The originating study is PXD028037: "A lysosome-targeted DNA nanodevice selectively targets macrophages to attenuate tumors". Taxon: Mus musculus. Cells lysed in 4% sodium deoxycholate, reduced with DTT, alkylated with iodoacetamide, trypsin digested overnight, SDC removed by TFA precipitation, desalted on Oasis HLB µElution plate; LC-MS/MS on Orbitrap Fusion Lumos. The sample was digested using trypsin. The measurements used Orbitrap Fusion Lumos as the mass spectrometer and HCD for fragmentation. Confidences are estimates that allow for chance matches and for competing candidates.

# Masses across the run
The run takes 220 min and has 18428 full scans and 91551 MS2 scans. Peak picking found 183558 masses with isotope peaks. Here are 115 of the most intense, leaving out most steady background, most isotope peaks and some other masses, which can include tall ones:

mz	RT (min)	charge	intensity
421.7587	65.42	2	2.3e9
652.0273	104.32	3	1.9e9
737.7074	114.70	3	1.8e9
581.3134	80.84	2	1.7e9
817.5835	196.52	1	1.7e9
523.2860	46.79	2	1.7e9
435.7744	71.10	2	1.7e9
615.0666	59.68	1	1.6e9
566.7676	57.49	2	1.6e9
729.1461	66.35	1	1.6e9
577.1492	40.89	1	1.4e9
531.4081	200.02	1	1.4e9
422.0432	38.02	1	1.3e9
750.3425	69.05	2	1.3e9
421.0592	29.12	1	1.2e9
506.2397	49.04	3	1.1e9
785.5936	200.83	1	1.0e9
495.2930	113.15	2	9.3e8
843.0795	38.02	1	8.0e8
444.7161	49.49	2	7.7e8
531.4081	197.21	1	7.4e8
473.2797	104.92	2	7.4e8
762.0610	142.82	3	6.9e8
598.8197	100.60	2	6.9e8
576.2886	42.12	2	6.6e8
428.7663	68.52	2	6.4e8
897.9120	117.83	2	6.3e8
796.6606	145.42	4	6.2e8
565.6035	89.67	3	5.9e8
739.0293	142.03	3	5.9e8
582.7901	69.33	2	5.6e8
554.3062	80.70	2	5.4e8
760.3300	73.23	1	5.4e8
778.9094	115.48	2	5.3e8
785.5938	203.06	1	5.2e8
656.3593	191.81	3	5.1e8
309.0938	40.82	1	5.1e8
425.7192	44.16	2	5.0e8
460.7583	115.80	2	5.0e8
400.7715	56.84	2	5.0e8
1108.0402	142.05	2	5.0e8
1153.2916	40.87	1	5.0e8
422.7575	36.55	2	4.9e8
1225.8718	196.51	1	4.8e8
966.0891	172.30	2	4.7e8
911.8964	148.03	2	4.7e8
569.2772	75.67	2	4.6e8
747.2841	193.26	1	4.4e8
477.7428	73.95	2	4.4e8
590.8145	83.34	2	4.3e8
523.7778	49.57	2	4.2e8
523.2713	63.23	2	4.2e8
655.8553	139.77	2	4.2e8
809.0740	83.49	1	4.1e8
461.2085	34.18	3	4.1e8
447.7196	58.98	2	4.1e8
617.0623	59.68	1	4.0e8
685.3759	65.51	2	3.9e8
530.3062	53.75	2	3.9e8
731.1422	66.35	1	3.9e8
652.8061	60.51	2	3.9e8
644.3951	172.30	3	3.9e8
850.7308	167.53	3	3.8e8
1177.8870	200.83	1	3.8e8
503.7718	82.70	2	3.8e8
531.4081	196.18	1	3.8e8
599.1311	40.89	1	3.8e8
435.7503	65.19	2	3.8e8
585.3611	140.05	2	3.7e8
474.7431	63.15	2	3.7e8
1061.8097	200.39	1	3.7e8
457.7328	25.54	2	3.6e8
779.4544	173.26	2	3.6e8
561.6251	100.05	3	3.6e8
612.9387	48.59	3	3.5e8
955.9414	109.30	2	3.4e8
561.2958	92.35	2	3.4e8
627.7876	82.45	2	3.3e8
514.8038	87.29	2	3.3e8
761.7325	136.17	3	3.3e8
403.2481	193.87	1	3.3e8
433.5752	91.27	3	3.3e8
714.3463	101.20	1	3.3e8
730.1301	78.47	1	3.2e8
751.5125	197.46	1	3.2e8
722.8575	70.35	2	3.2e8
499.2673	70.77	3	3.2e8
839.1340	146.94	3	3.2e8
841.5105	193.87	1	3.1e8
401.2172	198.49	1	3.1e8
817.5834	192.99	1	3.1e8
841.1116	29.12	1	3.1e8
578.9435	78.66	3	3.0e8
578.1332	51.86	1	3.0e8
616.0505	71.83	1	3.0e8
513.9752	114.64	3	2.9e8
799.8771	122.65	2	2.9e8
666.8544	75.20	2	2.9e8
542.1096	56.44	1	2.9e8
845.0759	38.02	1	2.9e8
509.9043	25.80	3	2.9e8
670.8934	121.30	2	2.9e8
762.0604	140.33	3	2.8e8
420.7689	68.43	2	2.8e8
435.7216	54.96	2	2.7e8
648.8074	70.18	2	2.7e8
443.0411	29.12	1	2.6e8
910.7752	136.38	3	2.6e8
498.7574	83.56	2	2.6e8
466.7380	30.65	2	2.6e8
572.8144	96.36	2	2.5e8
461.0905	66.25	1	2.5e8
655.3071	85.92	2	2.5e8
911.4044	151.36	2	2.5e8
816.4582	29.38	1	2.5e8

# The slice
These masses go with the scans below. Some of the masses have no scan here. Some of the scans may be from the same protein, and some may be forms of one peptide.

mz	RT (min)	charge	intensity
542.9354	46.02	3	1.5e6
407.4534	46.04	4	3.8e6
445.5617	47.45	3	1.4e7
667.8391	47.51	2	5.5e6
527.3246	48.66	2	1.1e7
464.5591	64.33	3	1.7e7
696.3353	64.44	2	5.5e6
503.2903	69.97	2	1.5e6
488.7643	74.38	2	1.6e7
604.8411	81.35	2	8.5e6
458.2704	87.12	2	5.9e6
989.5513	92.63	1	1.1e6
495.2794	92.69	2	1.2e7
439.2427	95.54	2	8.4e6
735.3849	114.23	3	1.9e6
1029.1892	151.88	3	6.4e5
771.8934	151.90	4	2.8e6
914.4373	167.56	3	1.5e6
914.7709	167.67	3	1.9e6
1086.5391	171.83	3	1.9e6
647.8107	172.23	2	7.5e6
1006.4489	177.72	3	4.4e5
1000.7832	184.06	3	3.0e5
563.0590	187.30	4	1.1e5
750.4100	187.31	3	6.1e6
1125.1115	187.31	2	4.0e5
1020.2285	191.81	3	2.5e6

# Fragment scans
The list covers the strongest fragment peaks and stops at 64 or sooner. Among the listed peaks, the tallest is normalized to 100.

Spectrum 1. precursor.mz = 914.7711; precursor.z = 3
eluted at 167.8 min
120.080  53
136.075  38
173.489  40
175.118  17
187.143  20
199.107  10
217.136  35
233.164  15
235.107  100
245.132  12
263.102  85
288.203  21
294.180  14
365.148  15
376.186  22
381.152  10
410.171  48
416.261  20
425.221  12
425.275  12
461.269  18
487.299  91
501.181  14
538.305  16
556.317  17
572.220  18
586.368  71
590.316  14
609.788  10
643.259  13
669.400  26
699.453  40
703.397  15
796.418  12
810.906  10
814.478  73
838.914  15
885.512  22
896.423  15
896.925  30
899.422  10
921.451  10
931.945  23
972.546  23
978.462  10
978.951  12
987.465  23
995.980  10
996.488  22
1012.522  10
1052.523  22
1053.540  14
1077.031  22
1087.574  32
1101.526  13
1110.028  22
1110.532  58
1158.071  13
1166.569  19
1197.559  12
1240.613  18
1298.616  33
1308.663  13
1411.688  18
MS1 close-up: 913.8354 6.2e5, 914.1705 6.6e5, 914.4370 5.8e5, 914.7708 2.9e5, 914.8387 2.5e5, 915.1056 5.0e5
Explained peaks:
  461.269 y4
  590.316 y5 +E
  703.397 y6 +L
  1110.532 y9 +DEY
  1197.559 y10 +S
  1298.616 y11 +T
  1411.688 y12 +I
  838.914 y15²⁺ +GHA
  896.423 y16²⁺ +N[+0.9840]
  931.945 y17²⁺ +A
  995.980 y18²⁺ +Q
  1052.523 y19²⁺ +L
  1110.028 y20²⁺ +D
  1166.569 y21²⁺ +L
  263.102 b2 +DF
  410.171 b3 +F
  425.221 y7-NH3²⁺
  978.462 y8-NH3
  987.465 y18-NH3²⁺
  1101.526 y20-NH3²⁺
  1158.071 y21-NH3²⁺
  235.107 a2
  376.186 int FLD
  381.152 int AN[+0.9840]GH
  120.080 imm(F)
  136.075 imm(Y)
  896.925 y16²⁺ 13C
  996.488 y18²⁺ 13C
Sequence: DFFLDLQAN[+0.9840]GHAITSDEYLENSLK picked at isotope +1
Match confidence: 0.90
Protein: Guanylate-binding protein 5 (Gbp5, Q8CFB4)

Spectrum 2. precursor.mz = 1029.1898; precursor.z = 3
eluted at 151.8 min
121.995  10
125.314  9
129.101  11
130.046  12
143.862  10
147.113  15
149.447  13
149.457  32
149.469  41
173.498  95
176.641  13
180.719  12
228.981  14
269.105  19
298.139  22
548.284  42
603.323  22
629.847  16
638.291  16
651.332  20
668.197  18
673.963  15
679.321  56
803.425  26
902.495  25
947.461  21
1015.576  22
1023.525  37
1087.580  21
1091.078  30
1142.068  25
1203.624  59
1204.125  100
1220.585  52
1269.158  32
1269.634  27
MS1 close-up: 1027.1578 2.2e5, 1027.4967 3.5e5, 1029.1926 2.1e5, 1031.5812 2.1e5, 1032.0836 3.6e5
Explained peaks:
  147.113 y1 +K
  803.425 y7
  902.495 y8 +V
  1015.576 y9 +L
  1203.624 y22²⁺
  1269.158 y23²⁺ +M
  298.139 b3 +APE
  548.284 b5 +IH
  679.321 b6 +M
  638.291 b11²⁺
  129.101 y1-H2O
  651.332 a6
  1204.125 y22²⁺ 13C
Sequence: APEIHMPEPLC[+57.0215]LIGSTEGHLVTNQEALK picked at isotope +1
Match confidence: 0.90
Protein: Guanylate-binding protein 5 (Gbp5, Q8CFB4)

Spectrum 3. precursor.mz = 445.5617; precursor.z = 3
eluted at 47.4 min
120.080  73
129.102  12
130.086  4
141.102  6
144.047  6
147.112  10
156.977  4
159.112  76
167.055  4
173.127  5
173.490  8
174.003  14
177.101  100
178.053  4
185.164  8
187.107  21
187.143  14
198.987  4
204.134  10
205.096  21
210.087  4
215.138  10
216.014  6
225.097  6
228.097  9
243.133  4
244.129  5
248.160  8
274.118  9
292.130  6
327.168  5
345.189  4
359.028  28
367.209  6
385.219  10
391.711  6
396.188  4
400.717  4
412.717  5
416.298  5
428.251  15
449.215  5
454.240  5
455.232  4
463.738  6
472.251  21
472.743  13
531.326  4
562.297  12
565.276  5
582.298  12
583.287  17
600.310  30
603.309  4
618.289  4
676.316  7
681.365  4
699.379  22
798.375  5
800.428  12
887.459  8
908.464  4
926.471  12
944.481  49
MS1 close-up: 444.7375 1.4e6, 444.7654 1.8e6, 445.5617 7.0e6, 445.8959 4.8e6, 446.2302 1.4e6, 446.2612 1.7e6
Explained peaks:
  147.112 y1 +K
  248.160 y2 +T
  385.219 y3 +H
  472.251 y4 +S
  600.310 y5 +Q
  699.379 y6 +V
  800.428 y7 +T
  400.717 y7²⁺
  887.459 y8 +S
  944.481 y9 +G
  472.743 y9²⁺
  205.096 b2 +GF
  292.130 b3 +S
  129.102 y1-H2O
  130.086 y1-NH3
  367.209 y3-H2O
  454.240 y4-H2O
  582.298 y5-H2O
  583.287 y5-NH3
  681.365 y6-H2O
  391.711 y7-H2O²⁺
  926.471 y9-H2O
  463.738 y9-H2O²⁺
  274.118 b3-H2O
  618.289 b7-H2O
  177.101 a2
  159.112 int SV-CO
  187.107 int SV
  225.097 int SH
  244.129 int SVG
  120.080 imm(F)
Sequence: GFSVGSTVQSHTK
Match confidence: 0.99
Protein: Guanylate-binding protein 5 (Gbp5, Q8CFB4)

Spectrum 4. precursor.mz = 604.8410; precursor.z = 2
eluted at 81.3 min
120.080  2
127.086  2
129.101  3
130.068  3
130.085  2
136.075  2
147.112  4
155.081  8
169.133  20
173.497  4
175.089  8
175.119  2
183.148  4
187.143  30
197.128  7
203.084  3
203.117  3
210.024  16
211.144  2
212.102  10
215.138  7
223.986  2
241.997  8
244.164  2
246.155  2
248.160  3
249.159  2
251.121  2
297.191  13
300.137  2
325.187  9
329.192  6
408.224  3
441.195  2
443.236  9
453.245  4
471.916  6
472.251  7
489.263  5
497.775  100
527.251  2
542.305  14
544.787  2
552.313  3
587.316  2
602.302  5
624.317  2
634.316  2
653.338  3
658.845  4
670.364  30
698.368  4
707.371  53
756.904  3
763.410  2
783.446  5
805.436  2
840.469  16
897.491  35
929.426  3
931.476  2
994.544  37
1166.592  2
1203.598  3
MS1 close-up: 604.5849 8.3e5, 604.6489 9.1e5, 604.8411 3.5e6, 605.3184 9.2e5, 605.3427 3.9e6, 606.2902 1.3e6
Explained peaks:
  175.119 y1 +R
  329.192 y3 +GP
  443.236 y4 +N
  542.305 y5 +V
  670.364 y6 +Q
  783.446 y7 +I
  840.469 y8 +G
  897.491 y9 +G
  994.544 y10 +P
  497.775 y10²⁺
  215.138 b2 +TL
  653.338 y6-NH3
  489.263 y10-NH3²⁺
  197.128 b2-H2O
  408.224 b5-H2O
  187.143 a2
  127.086 int PG-CO
  155.081 int PG
  183.148 int LP-CO
  211.144 int LP
  212.102 int PGG
  325.187 int LPGG
  453.245 int PGGIQ
  552.313 int PGGIQV
Sequence: TLPGGIQVNGPR
Match confidence: 0.99
Protein: Guanylate-binding protein 5 (Gbp5, Q8CFB4)

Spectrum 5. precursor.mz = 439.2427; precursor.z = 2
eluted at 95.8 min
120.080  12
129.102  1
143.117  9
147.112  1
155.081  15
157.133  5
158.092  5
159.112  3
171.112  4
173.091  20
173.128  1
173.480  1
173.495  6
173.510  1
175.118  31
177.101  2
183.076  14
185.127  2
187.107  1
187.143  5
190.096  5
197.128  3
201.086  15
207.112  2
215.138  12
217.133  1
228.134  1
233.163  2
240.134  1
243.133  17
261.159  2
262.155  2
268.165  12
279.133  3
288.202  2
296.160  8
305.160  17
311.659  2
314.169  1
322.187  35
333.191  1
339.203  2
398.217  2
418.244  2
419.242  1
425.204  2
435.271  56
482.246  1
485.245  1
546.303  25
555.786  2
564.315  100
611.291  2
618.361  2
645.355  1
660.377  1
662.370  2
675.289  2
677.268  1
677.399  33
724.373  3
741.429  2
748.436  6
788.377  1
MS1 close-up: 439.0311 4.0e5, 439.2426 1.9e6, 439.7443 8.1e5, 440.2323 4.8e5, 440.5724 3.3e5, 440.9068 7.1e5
Explained peaks:
  175.118 y1 +R
  322.187 y2 +F
  435.271 y3 +I
  564.315 y4 +E
  677.399 y5 +I
  339.203 y5²⁺
  748.436 y6 +A
  201.086 b2 +EA
  314.169 b3 +I
  158.092 y1-NH3
  305.160 y2-NH3
  418.244 y3-NH3
  546.303 y4-H2O
  660.377 y5-NH3
  183.076 b2-H2O
  296.160 b3-H2O
  425.204 b4-H2O
  173.091 a2
  157.133 int AI-CO
  185.127 int AI
  215.138 int IE-CO
  233.163 int IF-CO
  243.133 int IE
  261.159 int IF
  120.080 imm(F)
Sequence: EAIEIFR
Match confidence: 0.99
Protein: Guanylate-binding protein 5 (Gbp5, Q8CFB4)

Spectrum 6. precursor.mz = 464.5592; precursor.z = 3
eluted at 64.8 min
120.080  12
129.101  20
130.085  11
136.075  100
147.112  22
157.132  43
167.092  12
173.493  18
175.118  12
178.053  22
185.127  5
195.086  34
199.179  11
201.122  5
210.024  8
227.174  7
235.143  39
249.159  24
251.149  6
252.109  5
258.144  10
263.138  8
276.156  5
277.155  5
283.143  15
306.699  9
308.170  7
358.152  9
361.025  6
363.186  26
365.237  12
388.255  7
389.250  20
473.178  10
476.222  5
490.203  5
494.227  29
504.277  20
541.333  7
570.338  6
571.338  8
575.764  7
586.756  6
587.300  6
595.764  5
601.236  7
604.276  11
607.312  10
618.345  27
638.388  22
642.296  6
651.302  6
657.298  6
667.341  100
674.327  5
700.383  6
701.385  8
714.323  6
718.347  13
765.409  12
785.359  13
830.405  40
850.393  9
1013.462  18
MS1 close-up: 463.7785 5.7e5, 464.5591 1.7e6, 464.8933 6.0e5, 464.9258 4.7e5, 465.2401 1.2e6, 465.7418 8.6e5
Explained peaks:
  147.112 y1 +K
  276.156 y2 +E
  363.186 y3 +S
  494.227 y4 +M
  607.312 y5 +L
  850.393 y7 +DQ
  1013.462 y8 +Y
  575.764 y9²⁺ +H
  604.276 y10²⁺ +G
  185.127 b2 +AI
  657.298 b6
  785.359 b7 +Q
  129.101 y1-H2O
  130.085 y1-NH3
  258.144 y2-H2O
  476.222 y4-H2O
  718.347 y6-NH3
  595.764 y10-NH3²⁺
  157.132 a2
  308.170 int IGH
  358.152 int GHY
  473.178 int GHYD
  136.075 imm(Y)
Sequence: AIGHYDQLMSEK
Match confidence: 0.99
Protein: Guanylate-binding protein 5 (Gbp5, Q8CFB4)
Probable co-eluting peptide: VYYDLTR (2+, m/z 465.24): y1 175.118, b2 263.138, y3 389.250, y4 504.277, y5 667.341, y6 830.405

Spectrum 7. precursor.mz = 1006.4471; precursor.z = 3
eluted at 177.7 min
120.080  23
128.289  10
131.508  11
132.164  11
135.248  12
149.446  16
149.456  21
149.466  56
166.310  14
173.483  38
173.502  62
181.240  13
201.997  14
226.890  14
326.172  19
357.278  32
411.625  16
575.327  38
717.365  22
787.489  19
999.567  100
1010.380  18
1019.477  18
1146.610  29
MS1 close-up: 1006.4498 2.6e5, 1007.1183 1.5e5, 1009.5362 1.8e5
Explained peaks:
  575.327 y4
  787.489 y6 +LV
  999.567 y8 +PD
  1146.610 y9 +F
  326.172 int PDL
  120.080 imm(F)
Sequence: NSSDSNQTEGEGPADM[+15.9949]SFFPDLVWTLR picked at isotope +1
Match confidence: 0.55
Protein: Guanylate-binding protein 5 (Gbp5, Q8CFB4), if the peptide is right

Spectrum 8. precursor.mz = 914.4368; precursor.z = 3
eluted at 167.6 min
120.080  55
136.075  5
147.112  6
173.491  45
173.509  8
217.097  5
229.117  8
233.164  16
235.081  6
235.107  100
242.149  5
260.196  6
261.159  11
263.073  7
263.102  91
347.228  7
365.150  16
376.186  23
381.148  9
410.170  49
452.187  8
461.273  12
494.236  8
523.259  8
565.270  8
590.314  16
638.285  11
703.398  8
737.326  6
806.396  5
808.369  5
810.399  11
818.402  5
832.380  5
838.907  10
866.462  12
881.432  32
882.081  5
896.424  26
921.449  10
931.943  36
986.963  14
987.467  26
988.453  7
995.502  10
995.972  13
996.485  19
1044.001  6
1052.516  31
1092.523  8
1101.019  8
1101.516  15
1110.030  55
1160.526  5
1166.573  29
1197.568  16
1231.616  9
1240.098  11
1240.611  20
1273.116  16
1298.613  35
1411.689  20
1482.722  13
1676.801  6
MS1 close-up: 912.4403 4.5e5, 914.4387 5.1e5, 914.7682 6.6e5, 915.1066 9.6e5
Explained peaks:
  147.112 y1 +K
  260.196 y2 +L
  347.228 y3 +S
  461.273 y4 +N
  590.314 y5 +E
  703.398 y6 +L
  866.462 y7 +Y
  995.502 y8 +E
  1197.568 y10 +SD
  1298.613 y11 +T
  1411.689 y12 +I
  1482.722 y13 +A
  810.399 y14²⁺ +H
  1676.801 y15 +G
  838.907 y15²⁺
  896.424 y16²⁺ +N[+0.9840]
  931.943 y17²⁺ +A
  995.972 y18²⁺ +Q
  1052.516 y19²⁺ +L
  1110.030 y20²⁺ +D
  1166.573 y21²⁺ +L
  1240.098 y22²⁺ +F
  263.102 b2 +DF
  410.170 b3 +F
  523.259 b4 +L
  638.285 b5 +D
  1092.523 y9-H2O
  986.963 y18-H2O²⁺
  987.467 y18-NH3²⁺
  1044.001 y19-NH3²⁺
  1101.019 y20-H2O²⁺
  1101.516 y20-NH3²⁺
  235.107 a2
  229.117 int LD
  233.164 int FL-CO
  242.149 int LQ
  261.159 int FL
  376.186 int FLD
  381.148 int AN[+0.9840]GH
  120.080 imm(F)
  136.075 imm(Y)
Sequence: DFFLDLQAN[+0.9840]GHAITSDEYLENSLK
Match confidence: 0.99
Protein: Guanylate-binding protein 5 (Gbp5, Q8CFB4)

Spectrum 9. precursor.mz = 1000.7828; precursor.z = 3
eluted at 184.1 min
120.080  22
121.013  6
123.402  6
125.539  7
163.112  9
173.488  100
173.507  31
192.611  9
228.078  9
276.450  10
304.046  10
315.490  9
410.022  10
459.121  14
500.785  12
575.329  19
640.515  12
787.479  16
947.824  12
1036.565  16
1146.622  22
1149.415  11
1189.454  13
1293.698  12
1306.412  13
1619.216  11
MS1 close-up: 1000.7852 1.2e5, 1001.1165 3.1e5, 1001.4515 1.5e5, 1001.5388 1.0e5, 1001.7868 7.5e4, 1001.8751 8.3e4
Explained peaks:
  575.329 y4
  787.479 y6 +LV
  1146.622 y9 +FPD
  1293.698 y10 +F
  1149.415 b11
  120.080 imm(F)
Sequence: NSSDSNQTEGEGPADMSFFPDLVWTLR
Match confidence: 0.60
Protein: Guanylate-binding protein 5 (Gbp5, Q8CFB4), if the peptide is right

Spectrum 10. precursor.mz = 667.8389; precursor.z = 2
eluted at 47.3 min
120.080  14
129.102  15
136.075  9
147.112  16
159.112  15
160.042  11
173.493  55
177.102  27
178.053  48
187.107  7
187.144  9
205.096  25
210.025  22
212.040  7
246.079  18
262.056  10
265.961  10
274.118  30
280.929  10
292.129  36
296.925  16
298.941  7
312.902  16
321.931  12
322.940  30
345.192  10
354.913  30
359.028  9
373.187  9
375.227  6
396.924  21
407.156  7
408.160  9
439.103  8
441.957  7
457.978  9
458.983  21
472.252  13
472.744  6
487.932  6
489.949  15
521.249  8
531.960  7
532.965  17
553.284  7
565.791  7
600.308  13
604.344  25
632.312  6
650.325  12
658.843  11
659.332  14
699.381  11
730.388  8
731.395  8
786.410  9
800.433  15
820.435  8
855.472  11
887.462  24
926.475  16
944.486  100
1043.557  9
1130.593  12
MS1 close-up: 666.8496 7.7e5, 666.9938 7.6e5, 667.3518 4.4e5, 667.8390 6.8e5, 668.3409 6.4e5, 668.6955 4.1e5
The same neutral mass as scan 3, in a different charge state and at about the same time. Recurring here: that scan's y1, y4, y5, y6, y7, y8, y9 and y9²⁺.
Explained peaks:
  147.112 y1 +K
  472.252 y4 +SHT
  600.308 y5 +Q
  699.381 y6 +V
  800.433 y7 +T
  887.462 y8 +S
  944.486 y9 +G
  472.744 y9²⁺
  1043.557 y10 +V
  1130.593 y11 +S
  565.791 y11²⁺
  205.096 b2 +GF
  292.129 b3 +S
  129.102 y1-H2O
  926.475 y9-H2O
  274.118 b3-H2O
  373.187 b4-H2O
  177.102 a2
  658.843 precursor-H2O²⁺
  659.332 precursor-NH3²⁺
  159.112 int SV-CO
  187.107 int SV
  120.080 imm(F)
Sequence: GFSVGSTVQSHTK
Match confidence: 0.99
Protein: Guanylate-binding protein 5 (Gbp5, Q8CFB4)

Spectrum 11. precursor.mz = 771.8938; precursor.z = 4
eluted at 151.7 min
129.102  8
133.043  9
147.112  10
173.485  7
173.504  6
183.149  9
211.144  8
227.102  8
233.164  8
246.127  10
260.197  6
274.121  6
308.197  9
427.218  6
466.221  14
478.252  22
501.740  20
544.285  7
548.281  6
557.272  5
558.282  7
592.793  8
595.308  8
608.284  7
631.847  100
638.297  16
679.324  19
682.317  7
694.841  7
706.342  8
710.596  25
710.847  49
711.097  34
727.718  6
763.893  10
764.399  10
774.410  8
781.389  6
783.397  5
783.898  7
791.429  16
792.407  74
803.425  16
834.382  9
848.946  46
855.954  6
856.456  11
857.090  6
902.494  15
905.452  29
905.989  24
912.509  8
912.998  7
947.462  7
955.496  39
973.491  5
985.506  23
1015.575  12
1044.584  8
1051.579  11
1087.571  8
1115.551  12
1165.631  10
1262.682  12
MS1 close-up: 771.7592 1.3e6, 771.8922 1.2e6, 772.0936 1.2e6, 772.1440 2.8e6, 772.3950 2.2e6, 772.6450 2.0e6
Explained peaks:
  147.112 y1 +K
  260.197 y2 +L
  803.425 y7
  902.494 y8 +V
  1015.575 y9 +L
  763.893 y14²⁺
  792.407 y15²⁺ +G
  848.946 y16²⁺ +I
  985.506 y18²⁺ +C[+57.0215]L
  548.281 b5
  679.324 b6 +M
  501.740 b9²⁺ +PEP
  1115.551 b10 +L
  558.282 b10²⁺
  638.297 b11²⁺ +C[+57.0215]
  694.841 b12²⁺ +L
  129.102 y1-H2O
  783.397 y15-H2O²⁺
  783.898 y15-NH3²⁺
  608.284 int PEIHM
  133.043 imm(C(cam))
  764.399 y14²⁺ 13C
Sequence: APEIHMPEPLC[+57.0215]LIGSTEGHLVTNQEALK
Match confidence: 0.90
Protein: Guanylate-binding protein 5 (Gbp5, Q8CFB4)
Probable co-eluting peptide: FIPLSEPAPVPPIPNEQQLAR (3+, m/z 771.76): y8 955.496, b10 1051.579, y10 1165.631, y11 1262.682

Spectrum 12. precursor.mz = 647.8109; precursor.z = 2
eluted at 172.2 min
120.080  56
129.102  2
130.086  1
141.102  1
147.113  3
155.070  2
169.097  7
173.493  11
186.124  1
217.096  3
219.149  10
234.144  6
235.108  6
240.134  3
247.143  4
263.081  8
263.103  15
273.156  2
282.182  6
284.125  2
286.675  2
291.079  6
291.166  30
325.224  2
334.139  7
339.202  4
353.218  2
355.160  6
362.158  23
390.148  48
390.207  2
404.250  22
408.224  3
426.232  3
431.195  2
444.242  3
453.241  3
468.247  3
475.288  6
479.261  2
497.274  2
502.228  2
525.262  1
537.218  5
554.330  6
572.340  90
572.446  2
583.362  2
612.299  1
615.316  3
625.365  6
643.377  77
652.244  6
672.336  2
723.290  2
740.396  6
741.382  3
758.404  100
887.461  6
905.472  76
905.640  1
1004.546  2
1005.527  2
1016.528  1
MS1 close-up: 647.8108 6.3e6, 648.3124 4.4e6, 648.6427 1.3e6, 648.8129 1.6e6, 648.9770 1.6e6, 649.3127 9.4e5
Explained peaks:
  147.113 y1 +K
  234.144 y2 +S
  291.166 y3 +G
  404.250 y4 +L
  475.288 y5 +A
  572.340 y6 +P
  286.675 y6²⁺
  643.377 y7 +A
  758.404 y8 +D
  905.472 y9 +F
  453.241 y9²⁺
  1004.546 y10 +V
  291.079 b2 +C[+39.9949]F
  390.148 b3 +V
  537.218 b4 +F
  652.244 b5 +D
  129.102 y1-H2O
  130.086 y1-NH3
  273.156 y3-H2O
  554.330 y6-H2O
  625.365 y7-H2O
  740.396 y8-H2O
  741.382 y8-NH3
  887.461 y9-H2O
  141.102 int AP-CO
  169.097 int AP
  219.149 int FV-CO
  235.108 int FD-CO
  240.134 int APA
  247.143 int FV
  263.103 int FD
  282.182 int PAL
  284.125 int DAP
  334.139 int FDA
  339.202 int PALG
  353.218 int APAL
  355.160 int DAPA
  426.232 int PALGS
  431.195 int FDAP
  120.080 imm(F)
Sequence: C[+39.9949]FVFDAPALGSK
Match confidence: 0.75
Protein: Guanylate-binding protein 5 (Gbp5, Q8CFB4), if the peptide is right

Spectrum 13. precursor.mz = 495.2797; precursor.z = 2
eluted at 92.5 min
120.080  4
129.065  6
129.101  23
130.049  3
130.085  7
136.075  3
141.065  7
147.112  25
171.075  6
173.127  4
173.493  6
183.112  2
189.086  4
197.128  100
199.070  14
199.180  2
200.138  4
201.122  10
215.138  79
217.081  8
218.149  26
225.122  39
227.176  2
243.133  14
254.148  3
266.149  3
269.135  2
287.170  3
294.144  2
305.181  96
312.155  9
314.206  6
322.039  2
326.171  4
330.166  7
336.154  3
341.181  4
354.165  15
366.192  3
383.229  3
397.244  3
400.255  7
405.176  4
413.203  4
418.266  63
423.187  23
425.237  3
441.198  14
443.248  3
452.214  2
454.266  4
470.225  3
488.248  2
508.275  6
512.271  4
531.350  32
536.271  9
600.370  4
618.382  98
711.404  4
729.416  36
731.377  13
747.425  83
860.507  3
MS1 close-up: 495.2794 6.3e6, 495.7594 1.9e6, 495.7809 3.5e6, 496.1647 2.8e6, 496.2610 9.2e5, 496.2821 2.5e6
Explained peaks:
  147.112 y1 +K
  218.149 y2 +A
  305.181 y3 +S
  418.266 y4 +L
  531.350 y5 +L
  618.382 y6 +S
  747.425 y7 +E
  860.507 y8 +L
  243.133 b2 +EL
  129.101 y1-H2O
  130.085 y1-NH3
  200.138 y2-H2O
  201.122 y2-NH3
  287.170 y3-H2O
  400.255 y4-H2O
  600.370 y6-H2O
  729.416 y7-H2O
  225.122 b2-H2O
  354.165 b3-H2O
  441.198 b4-H2O
  215.138 a2
  189.086 int ES-CO
  199.070 int ES-H2O
  199.180 int LL-CO
  217.081 int ES
  227.176 int LL
  312.155 int LES-H2O
  314.206 int SLL
  330.166 int LES
  443.248 int LESL
Sequence: ELESLLSAK
Match confidence: 0.99
Protein: Guanylate-binding protein 5 (Gbp5, Q8CFB4)

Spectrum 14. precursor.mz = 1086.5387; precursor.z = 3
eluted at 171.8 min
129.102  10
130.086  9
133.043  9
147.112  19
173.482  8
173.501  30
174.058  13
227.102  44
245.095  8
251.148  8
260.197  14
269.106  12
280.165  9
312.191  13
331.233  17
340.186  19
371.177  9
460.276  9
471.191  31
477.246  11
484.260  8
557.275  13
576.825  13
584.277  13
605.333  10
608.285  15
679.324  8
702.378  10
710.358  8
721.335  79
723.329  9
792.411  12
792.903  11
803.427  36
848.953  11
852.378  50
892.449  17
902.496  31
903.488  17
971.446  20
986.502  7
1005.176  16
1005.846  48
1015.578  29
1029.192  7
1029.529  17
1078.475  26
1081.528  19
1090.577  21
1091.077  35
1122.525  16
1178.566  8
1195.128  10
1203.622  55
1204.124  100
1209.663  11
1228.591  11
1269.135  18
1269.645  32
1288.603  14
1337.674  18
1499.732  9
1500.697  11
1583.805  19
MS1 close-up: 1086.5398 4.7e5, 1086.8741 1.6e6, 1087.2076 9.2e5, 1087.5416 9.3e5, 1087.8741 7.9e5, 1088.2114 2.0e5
Relative to scan 11, the neutral mass is about 173.05 Da heavier. Recurring here: that scan's y1, y2, y7, y8, y9, y15²⁺ and y16²⁺. Moved by the same mass: that scan's b5 to 721.335 (b6 here), b6 to 852.378 (b7 here), b10 to 1288.603 (b11 here).
Explained peaks:
  147.112 y1 +K
  260.197 y2 +L
  331.233 y3 +A
  460.276 y4 +E
  702.378 y6 +NQ
  803.427 y7 +T
  902.496 y8 +V
  1015.578 y9 +L
  576.825 y10²⁺ +H
  1209.663 y11 +G
  605.333 y11²⁺
  1583.805 y15
  792.411 y15²⁺
  848.953 y16²⁺ +I
  1090.577 y20²⁺
  1203.622 y22²⁺ +PE
  1269.135 y23²⁺ +M
  1337.674 y24²⁺ +H
  1005.176 y27³⁺ +PEI
  174.058 b1 +[+42.0106]-M
  245.095 b2 +A
  471.191 b4 +PE
  584.277 b5 +I
  721.335 b6 +H
  852.378 b7 +M
  1078.475 b9 +PE
  1288.603 b11 +PL
  1178.566 b21²⁺
  1499.732 b27²⁺
  129.102 y1-H2O
  130.086 y1-NH3
  227.102 int PE
  251.148 int IH
  269.106 int HM
  340.186 int PEI
  371.177 int PLC[+57.0215]
  477.246 int PEIH
  484.260 int PLC[+57.0215]L
  608.285 int PEIHM
  710.358 int PEPLC[+57.0215]L
  133.043 imm(C(cam))
  1091.077 y20²⁺ 13C
  1204.124 y22²⁺ 13C
  1269.645 y23²⁺ 13C
Sequence: [+42.0106]-MAPEIHMPEPLC[+57.0215]LIGSTEGHLVTNQEALK
Match confidence: 0.99
Protein: Guanylate-binding protein 5 (Gbp5, Q8CFB4)

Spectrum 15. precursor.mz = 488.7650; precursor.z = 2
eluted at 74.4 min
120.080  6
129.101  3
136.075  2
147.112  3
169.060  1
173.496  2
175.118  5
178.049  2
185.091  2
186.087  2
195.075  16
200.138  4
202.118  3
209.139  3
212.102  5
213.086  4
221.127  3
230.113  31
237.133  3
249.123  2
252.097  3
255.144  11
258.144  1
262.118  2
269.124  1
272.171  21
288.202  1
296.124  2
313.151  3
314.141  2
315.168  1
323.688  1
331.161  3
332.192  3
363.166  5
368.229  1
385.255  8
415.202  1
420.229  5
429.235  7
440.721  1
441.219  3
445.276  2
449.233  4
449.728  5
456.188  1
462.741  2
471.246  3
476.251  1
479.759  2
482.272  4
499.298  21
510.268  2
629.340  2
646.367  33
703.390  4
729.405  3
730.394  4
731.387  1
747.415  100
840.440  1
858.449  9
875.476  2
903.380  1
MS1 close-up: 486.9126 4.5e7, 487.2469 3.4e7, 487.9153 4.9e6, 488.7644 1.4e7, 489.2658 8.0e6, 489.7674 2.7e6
Explained peaks:
  175.118 y1 +R
  272.171 y2 +P
  385.255 y3 +L
  499.298 y4 +N
  646.367 y5 +F
  323.688 y5²⁺
  747.415 y6 +T
  875.476 y7 +Q
  230.113 b2 +TQ
  331.161 b3 +T
  255.144 y2-NH3
  368.229 y3-NH3
  482.272 y4-NH3
  629.340 y5-NH3
  729.405 y6-H2O
  730.394 y6-NH3
  858.449 y7-NH3
  429.235 y7-H2O²⁺
  212.102 b2-H2O
  213.086 b2-NH3
  313.151 b3-H2O
  202.118 a2
  479.759 precursor-H2O²⁺
  221.127 int TF-CO
  249.123 int TF
  262.118 int FN
  363.166 int TFN
  476.251 int TFNL
  120.080 imm(F)
Sequence: TQTFNLPR
Match confidence: 0.99
Protein: Guanylate-binding protein 5 (Gbp5, Q8CFB4)

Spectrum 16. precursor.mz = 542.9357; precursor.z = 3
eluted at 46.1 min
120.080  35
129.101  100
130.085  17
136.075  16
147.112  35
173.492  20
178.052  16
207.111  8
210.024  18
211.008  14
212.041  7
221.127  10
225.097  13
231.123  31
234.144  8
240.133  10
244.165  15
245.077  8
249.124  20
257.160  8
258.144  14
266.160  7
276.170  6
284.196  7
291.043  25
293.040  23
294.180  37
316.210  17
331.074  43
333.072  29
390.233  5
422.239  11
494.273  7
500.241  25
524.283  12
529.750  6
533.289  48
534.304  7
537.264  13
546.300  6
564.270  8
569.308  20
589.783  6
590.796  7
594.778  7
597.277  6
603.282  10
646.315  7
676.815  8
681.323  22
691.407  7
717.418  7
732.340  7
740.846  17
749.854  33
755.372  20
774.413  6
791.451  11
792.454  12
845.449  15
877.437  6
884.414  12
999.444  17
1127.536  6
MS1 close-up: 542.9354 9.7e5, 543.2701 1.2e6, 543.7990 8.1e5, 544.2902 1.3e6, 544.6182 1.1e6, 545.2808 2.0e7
Explained peaks:
  147.112 y1 +K
  422.239 y3 +FQ
  569.308 y4 +F
  755.372 y6 +GE
  884.414 y7 +E
  999.444 y8 +D
  1127.536 y9 +K
  564.270 y9²⁺
  681.323 y11²⁺ +SF
  749.854 y12²⁺ +H
  266.160 b2 +KH
  529.750 b9²⁺
  603.282 b10²⁺ +F
  676.815 b11²⁺ +F
  740.846 b12²⁺ +Q
  129.101 y1-H2O
  130.085 y1-NH3
  257.160 y2-H2O
  258.144 y2-NH3
  732.340 b12-NH3²⁺
  537.264 precursor-NH3³⁺
  120.080 imm(F)
Sequence: KHSFKDEGEFFQK
Match confidence: 0.99
Protein: Guanylate-binding protein 5 (Gbp5, Q8CFB4)

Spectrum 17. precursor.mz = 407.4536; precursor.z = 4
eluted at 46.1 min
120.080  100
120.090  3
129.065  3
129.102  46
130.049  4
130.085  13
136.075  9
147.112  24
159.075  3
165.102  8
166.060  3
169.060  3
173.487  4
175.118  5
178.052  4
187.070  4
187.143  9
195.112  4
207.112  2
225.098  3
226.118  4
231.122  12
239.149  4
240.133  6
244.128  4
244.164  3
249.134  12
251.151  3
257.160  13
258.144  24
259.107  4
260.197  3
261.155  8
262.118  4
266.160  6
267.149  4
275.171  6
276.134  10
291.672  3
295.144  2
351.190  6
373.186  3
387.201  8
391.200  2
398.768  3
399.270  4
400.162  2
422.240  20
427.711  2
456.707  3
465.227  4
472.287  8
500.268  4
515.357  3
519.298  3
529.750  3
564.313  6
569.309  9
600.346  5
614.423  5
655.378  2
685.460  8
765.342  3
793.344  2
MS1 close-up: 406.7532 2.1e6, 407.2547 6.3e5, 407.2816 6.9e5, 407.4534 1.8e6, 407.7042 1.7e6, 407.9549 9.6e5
The same neutral mass as scan 16, at another charge and at about the same time. Shared peaks include that scan's b2, b9²⁺, y1, y3 and y4.
Explained peaks:
  147.112 y1 +K
  275.171 y2 +Q
  422.240 y3 +F
  569.309 y4 +F
  266.160 b2 +KH
  500.268 b4 +SF
  465.227 b8²⁺
  529.750 b9²⁺ +E
  129.102 y1-H2O
  130.085 y1-NH3
  257.160 y2-H2O
  258.144 y2-NH3
  249.134 b2-NH3
  427.711 b7-H2O²⁺
  456.707 b8-NH3²⁺
  159.075 int EG-CO
  169.060 int EG-H2O
  187.070 int EG
  225.098 int HS
  244.128 int KD
  267.149 int FF-CO
  276.134 int FQ
  295.144 int FF
  391.200 int FKD
  120.080 imm(F)
Sequence: KHSFKDEGEFFQK
Match confidence: 0.99
Protein: Guanylate-binding protein 5 (Gbp5, Q8CFB4)

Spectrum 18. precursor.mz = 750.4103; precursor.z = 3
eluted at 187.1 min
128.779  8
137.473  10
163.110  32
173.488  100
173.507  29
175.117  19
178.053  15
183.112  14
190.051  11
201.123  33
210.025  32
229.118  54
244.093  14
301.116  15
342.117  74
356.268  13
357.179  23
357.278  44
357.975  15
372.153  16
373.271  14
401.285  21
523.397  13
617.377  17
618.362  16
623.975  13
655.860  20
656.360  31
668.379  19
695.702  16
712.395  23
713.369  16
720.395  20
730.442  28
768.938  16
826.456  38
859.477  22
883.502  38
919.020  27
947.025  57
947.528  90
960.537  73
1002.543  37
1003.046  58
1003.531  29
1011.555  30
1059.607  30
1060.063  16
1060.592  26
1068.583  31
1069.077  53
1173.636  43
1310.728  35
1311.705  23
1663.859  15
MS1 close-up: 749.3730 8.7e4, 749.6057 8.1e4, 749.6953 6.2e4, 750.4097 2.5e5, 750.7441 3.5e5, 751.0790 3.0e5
Explained peaks:
  175.117 y1 +R
  401.285 y3 +LL
  730.442 y6 +LTD
  859.477 y7 +E
  960.537 y8 +T
  1059.607 y9 +V
  1173.636 y10 +N
  1310.728 y11 +H
  655.860 y11²⁺
  712.395 y12²⁺ +L
  768.938 y13²⁺ +L
  826.456 y14²⁺ +D
  947.025 y17²⁺ +GAI
  1068.583 y19²⁺ +DQ
  229.118 b2 +ID
  357.179 b3 +Q
  1002.543 y18-NH3²⁺
  1060.063 y19-NH3²⁺
  201.123 a2
  301.116 int DQG
  372.153 int DQGA
  656.360 y11²⁺ 13C
  947.528 y17²⁺ 13C
  1003.046 y18-NH3²⁺ 13C
  1069.077 y19²⁺ 13C
Sequence: IDQGAIDLLHNVTELTDLLR
Match confidence: 0.99
Protein: Guanylate-binding protein 5 (Gbp5, Q8CFB4)

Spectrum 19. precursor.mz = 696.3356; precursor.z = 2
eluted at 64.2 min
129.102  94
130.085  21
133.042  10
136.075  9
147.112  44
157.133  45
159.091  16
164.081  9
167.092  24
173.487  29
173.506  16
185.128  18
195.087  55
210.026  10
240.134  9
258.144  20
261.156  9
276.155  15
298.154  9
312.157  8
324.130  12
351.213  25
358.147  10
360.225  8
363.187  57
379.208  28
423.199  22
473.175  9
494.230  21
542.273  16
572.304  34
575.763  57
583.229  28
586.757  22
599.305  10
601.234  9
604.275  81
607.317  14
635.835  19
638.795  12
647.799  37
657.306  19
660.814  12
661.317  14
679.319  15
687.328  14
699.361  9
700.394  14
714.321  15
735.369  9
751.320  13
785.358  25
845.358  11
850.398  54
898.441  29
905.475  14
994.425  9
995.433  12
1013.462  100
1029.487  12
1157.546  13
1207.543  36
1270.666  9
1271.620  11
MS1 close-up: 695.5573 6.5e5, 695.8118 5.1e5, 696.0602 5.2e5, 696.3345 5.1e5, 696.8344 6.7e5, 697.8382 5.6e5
Same neutral mass as scan 6, at another charge. The peaks in common include scan 6's y2, y3, y4, y5, y7, y8, y9²⁺ and y10²⁺.
Explained peaks:
  147.112 y1 +K
  276.155 y2 +E
  363.187 y3 +S
  494.230 y4 +M
  607.317 y5 +L
  735.369 y6 +Q
  850.398 y7 +D
  1013.462 y8 +Y
  575.763 y9²⁺ +H
  1207.543 y10 +G
  604.275 y10²⁺
  660.814 y11²⁺ +I
  185.128 b2 +AI
  379.208 b4 +GH
  542.273 b5 +Y
  657.306 b6 +D
  785.358 b7 +Q
  898.441 b8 +L
  1029.487 b9 +M
  129.102 y1-H2O
  130.085 y1-NH3
  258.144 y2-H2O
  157.133 a2
  351.213 a4
  687.328 precursor-H2O²⁺
  167.092 int GH-CO
  195.087 int GH
  473.175 int GHYD
  136.075 imm(Y)
  661.317 y11²⁺ 13C
Sequence: AIGHYDQLMSEK
Match confidence: 0.99
Protein: Guanylate-binding protein 5 (Gbp5, Q8CFB4)

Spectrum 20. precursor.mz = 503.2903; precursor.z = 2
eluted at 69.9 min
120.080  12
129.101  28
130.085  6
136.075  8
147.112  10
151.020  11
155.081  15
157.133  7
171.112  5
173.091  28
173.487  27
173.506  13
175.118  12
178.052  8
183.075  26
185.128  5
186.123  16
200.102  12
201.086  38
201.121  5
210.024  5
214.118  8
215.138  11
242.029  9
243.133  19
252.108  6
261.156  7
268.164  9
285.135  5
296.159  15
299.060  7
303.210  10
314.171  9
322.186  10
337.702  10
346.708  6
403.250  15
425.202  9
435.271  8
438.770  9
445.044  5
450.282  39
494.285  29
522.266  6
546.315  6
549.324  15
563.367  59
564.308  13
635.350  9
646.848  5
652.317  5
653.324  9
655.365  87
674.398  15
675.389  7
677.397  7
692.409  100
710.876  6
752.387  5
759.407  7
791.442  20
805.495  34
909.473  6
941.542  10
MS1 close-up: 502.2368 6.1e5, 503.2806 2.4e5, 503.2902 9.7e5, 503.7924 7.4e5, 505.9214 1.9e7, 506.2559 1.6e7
Against scan 5, this peptide measures about 128.10 Da heavier. The peaks in common include scan 5's b2 and b3. Moved by the same mass: that scan's y1 to 303.210 (y2 here), y2 to 450.282 (y3 here), y3 to 563.367 (y4 here), y4 to 692.409 (y5 here), y5 to 805.495 (y6 here).
Explained peaks:
  147.112 y1 +K
  303.210 y2 +R
  450.282 y3 +F
  563.367 y4 +I
  692.409 y5 +E
  346.708 y5²⁺
  805.495 y6 +I
  403.250 y6²⁺
  438.770 y7²⁺ +A
  201.086 b2 +EA
  314.171 b3 +I
  129.101 y1-H2O
  130.085 y1-NH3
  674.398 y5-H2O
  675.389 y5-NH3
  337.702 y5-H2O²⁺
  183.075 b2-H2O
  296.159 b3-H2O
  425.202 b4-H2O
  173.091 a2
  494.285 precursor-H2O²⁺
  157.133 int AI-CO
  185.128 int AI
  215.138 int IE-CO
  243.133 int IE
  120.080 imm(F)
Sequence: EAIEIFRK
Match confidence: 0.99
Protein: Guanylate-binding protein 5 (Gbp5, Q8CFB4)

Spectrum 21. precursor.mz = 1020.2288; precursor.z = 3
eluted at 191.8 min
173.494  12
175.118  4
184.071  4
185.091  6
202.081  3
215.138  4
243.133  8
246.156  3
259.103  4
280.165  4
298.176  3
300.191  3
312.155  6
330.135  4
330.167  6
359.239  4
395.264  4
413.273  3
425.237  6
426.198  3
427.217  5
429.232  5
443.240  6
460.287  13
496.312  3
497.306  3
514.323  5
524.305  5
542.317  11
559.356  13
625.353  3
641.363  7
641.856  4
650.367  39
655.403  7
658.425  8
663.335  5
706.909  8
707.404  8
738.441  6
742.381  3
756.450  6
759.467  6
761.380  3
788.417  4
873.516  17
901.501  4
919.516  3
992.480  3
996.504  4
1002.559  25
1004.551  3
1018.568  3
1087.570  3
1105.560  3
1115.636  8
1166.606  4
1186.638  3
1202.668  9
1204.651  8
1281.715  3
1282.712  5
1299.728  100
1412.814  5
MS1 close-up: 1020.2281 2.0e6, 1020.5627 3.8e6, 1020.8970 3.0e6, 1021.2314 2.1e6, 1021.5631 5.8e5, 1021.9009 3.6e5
Explained peaks:
  175.118 y1 +R
  246.156 y2 +A
  359.239 y3 +L
  460.287 y4 +T
  559.356 y5 +V
  658.425 y6 +V
  759.467 y7 +T
  873.516 y8 +N
  1002.559 y9 +E
  1115.636 y10 +I
  1202.668 y11 +S
  1299.728 y12 +P
  650.367 y12²⁺
  1412.814 y13 +L
  706.909 y13²⁺
  243.133 b2 +LE
  330.167 b3 +S
  542.317 b5 +LV
  655.403 b6 +L
  756.450 b7 +T
  919.516 b8 +Y
  1204.651 b11 +VDA
  1281.715 y12-H2O
  1282.712 y12-NH3
  641.363 y12-H2O²⁺
  641.856 y12-NH3²⁺
  312.155 b3-H2O
  425.237 b4-H2O
  524.305 b5-H2O
  738.441 b7-H2O
  901.501 b8-H2O
  1186.638 b11-H2O
  215.138 a2
  514.323 a5
  184.071 int NS-H2O
  185.091 int PS
  202.081 int NS
  259.103 int NSG
  280.165 int LPS-H2O
  298.176 int LPS
  300.191 int SLV
  413.273 int SLVL
  427.217 int PSIE
  429.232 int ESLV
Sequence: LESLVLTYVDAINSGALPSIENTVVTLAR
Match confidence: 0.99
Protein: Guanylate-binding protein 5 (Gbp5, Q8CFB4)

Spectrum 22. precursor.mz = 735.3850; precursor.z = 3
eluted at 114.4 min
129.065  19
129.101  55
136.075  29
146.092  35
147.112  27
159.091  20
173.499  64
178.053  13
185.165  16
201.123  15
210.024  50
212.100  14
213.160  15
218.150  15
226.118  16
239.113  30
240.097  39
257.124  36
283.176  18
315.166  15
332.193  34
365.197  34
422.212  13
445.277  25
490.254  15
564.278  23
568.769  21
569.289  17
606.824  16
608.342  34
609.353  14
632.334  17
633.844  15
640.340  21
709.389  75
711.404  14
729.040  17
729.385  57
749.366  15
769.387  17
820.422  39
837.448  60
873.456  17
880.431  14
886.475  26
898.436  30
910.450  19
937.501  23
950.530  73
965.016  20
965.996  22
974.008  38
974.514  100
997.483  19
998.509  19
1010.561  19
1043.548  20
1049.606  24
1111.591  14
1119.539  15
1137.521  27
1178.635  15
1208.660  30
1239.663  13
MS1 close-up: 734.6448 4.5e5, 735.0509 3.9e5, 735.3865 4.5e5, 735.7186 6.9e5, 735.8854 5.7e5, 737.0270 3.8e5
Explained peaks:
  147.112 y1 +K
  218.150 y2 +A
  332.193 y3 +N
  445.277 y4 +L
  608.342 y5 +Y
  709.389 y6 +T
  837.448 y7 +Q
  950.530 y8 +L
  1049.606 y9 +V
  1178.635 y10 +E
  974.008 y18²⁺
  257.124 b2 +QQ
  129.101 y1-H2O
  201.123 y2-NH3
  315.166 y3-NH3
  820.422 y7-NH3
  965.016 y18-H2O²⁺
  239.113 b2-H2O
  240.097 b2-NH3
  1137.521 b11-NH3
  568.769 b11-H2O²⁺
  729.040 precursor-H2O³⁺
  729.385 precursor-NH3³⁺
  185.165 int VL-CO
  213.160 int VL
  226.118 int QP
  283.176 int PGK
  136.075 imm(Y)
  974.514 y18²⁺ 13C
Sequence: QQPGKGTQAEEVLQTYLNAK picked at isotope +1
Match confidence: 0.99
Protein: Guanylate-binding protein 5 (Gbp5, Q8CFB4)

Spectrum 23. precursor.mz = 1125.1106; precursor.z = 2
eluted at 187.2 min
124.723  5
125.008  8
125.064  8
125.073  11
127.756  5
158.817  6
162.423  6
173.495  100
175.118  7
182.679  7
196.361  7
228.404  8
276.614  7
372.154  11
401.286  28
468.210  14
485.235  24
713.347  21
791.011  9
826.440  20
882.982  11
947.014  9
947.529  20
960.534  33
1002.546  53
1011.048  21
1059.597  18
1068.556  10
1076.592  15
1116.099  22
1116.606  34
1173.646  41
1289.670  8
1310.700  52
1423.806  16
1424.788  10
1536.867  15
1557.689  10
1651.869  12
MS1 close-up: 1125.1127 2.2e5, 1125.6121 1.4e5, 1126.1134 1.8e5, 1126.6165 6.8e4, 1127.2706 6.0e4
The same neutral mass as scan 18, in a different charge state and at about the same time. Recurring here: scan 18's y1, y3, y8, y9, y10, y11 and y17²⁺.
Explained peaks:
  175.118 y1 +R
  401.286 y3 +LL
  960.534 y8
  1059.597 y9 +V
  1173.646 y10 +N
  1310.700 y11 +H
  1423.806 y12 +L
  1536.867 y13 +L
  1651.869 y14 +D
  882.982 y15²⁺ +I
  947.014 y17²⁺ +GA
  1011.048 y18²⁺ +Q
  1068.556 y19²⁺ +D
  485.235 b5
  713.347 b7 +ID
  826.440 b8 +L
  1076.592 b10 +LH
  1289.670 b12 +NV
  1002.546 y18-NH3²⁺
  468.210 b5-NH3
  1116.099 precursor-H2O²⁺
  1116.606 precursor-NH3²⁺
Sequence: IDQGAIDLLHNVTELTDLLR
Match confidence: 0.99
Protein: Guanylate-binding protein 5 (Gbp5, Q8CFB4)

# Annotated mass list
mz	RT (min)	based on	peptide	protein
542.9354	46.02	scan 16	KHSFKDEGEFFQK	Gbp5
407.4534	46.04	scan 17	KHSFKDEGEFFQK	Gbp5
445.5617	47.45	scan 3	GFSVGSTVQSHTK	Gbp5
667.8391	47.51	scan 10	GFSVGSTVQSHTK	Gbp5
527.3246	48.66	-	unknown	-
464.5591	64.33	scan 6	AIGHYDQLMSEK	Gbp5
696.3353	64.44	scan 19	AIGHYDQLMSEK	Gbp5
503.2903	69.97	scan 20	EAIEIFRK	Gbp5
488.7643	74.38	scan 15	TQTFNLPR	Gbp5
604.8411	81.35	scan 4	TLPGGIQVNGPR	Gbp5
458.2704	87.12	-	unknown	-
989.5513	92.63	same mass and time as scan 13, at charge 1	ELESLLSAK	Gbp5
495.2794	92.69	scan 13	ELESLLSAK	Gbp5
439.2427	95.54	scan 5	EAIEIFR	Gbp5
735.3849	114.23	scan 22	QQPGKGTQAEEVLQTYLNAK picked at isotope +1	Gbp5
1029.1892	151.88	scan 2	APEIHMPEPLC[+57.0215]LIGSTEGHLVTNQEALK picked at isotope +1	Gbp5
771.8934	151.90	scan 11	APEIHMPEPLC[+57.0215]LIGSTEGHLVTNQEALK	Gbp5
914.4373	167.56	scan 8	DFFLDLQAN[+0.9840]GHAITSDEYLENSLK	Gbp5
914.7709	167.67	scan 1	DFFLDLQAN[+0.9840]GHAITSDEYLENSLK picked at isotope +1	Gbp5
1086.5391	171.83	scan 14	[+42.0106]-MAPEIHMPEPLC[+57.0215]LIGSTEGHLVTNQEALK	Gbp5
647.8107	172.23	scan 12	C[+39.9949]FVFDAPALGSK (uncertain)	Gbp5, if the peptide is right
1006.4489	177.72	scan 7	NSSDSNQTEGEGPADM[+15.9949]SFFPDLVWTLR picked at isotope +1 (uncertain)	Gbp5, if the peptide is right
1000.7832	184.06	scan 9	NSSDSNQTEGEGPADMSFFPDLVWTLR (uncertain)	Gbp5, if the peptide is right
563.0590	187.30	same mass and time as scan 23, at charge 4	IDQGAIDLLHNVTELTDLLR	Gbp5
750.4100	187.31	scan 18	IDQGAIDLLHNVTELTDLLR	Gbp5
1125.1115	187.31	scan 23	IDQGAIDLLHNVTELTDLLR	Gbp5
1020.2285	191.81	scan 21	LESLVLTYVDAINSGALPSIENTVVTLAR	Gbp5

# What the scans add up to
- Scans 1, 2, 3, 4, 5, 6, 8, 10, 11, 13, 14, 15, 16, 17, 18, 19, 20, 21, 22 and 23: 14 peptides of Guanylate-binding protein 5 (Gbp5, Q8CFB4). These scans cover residues 1-29, 64-76, 134-153, 183-206, 215-222, 280-320, 330-341, 362-390 and 448-467 of its 590 residues. Scans 7, 9 and 12 may belong here too.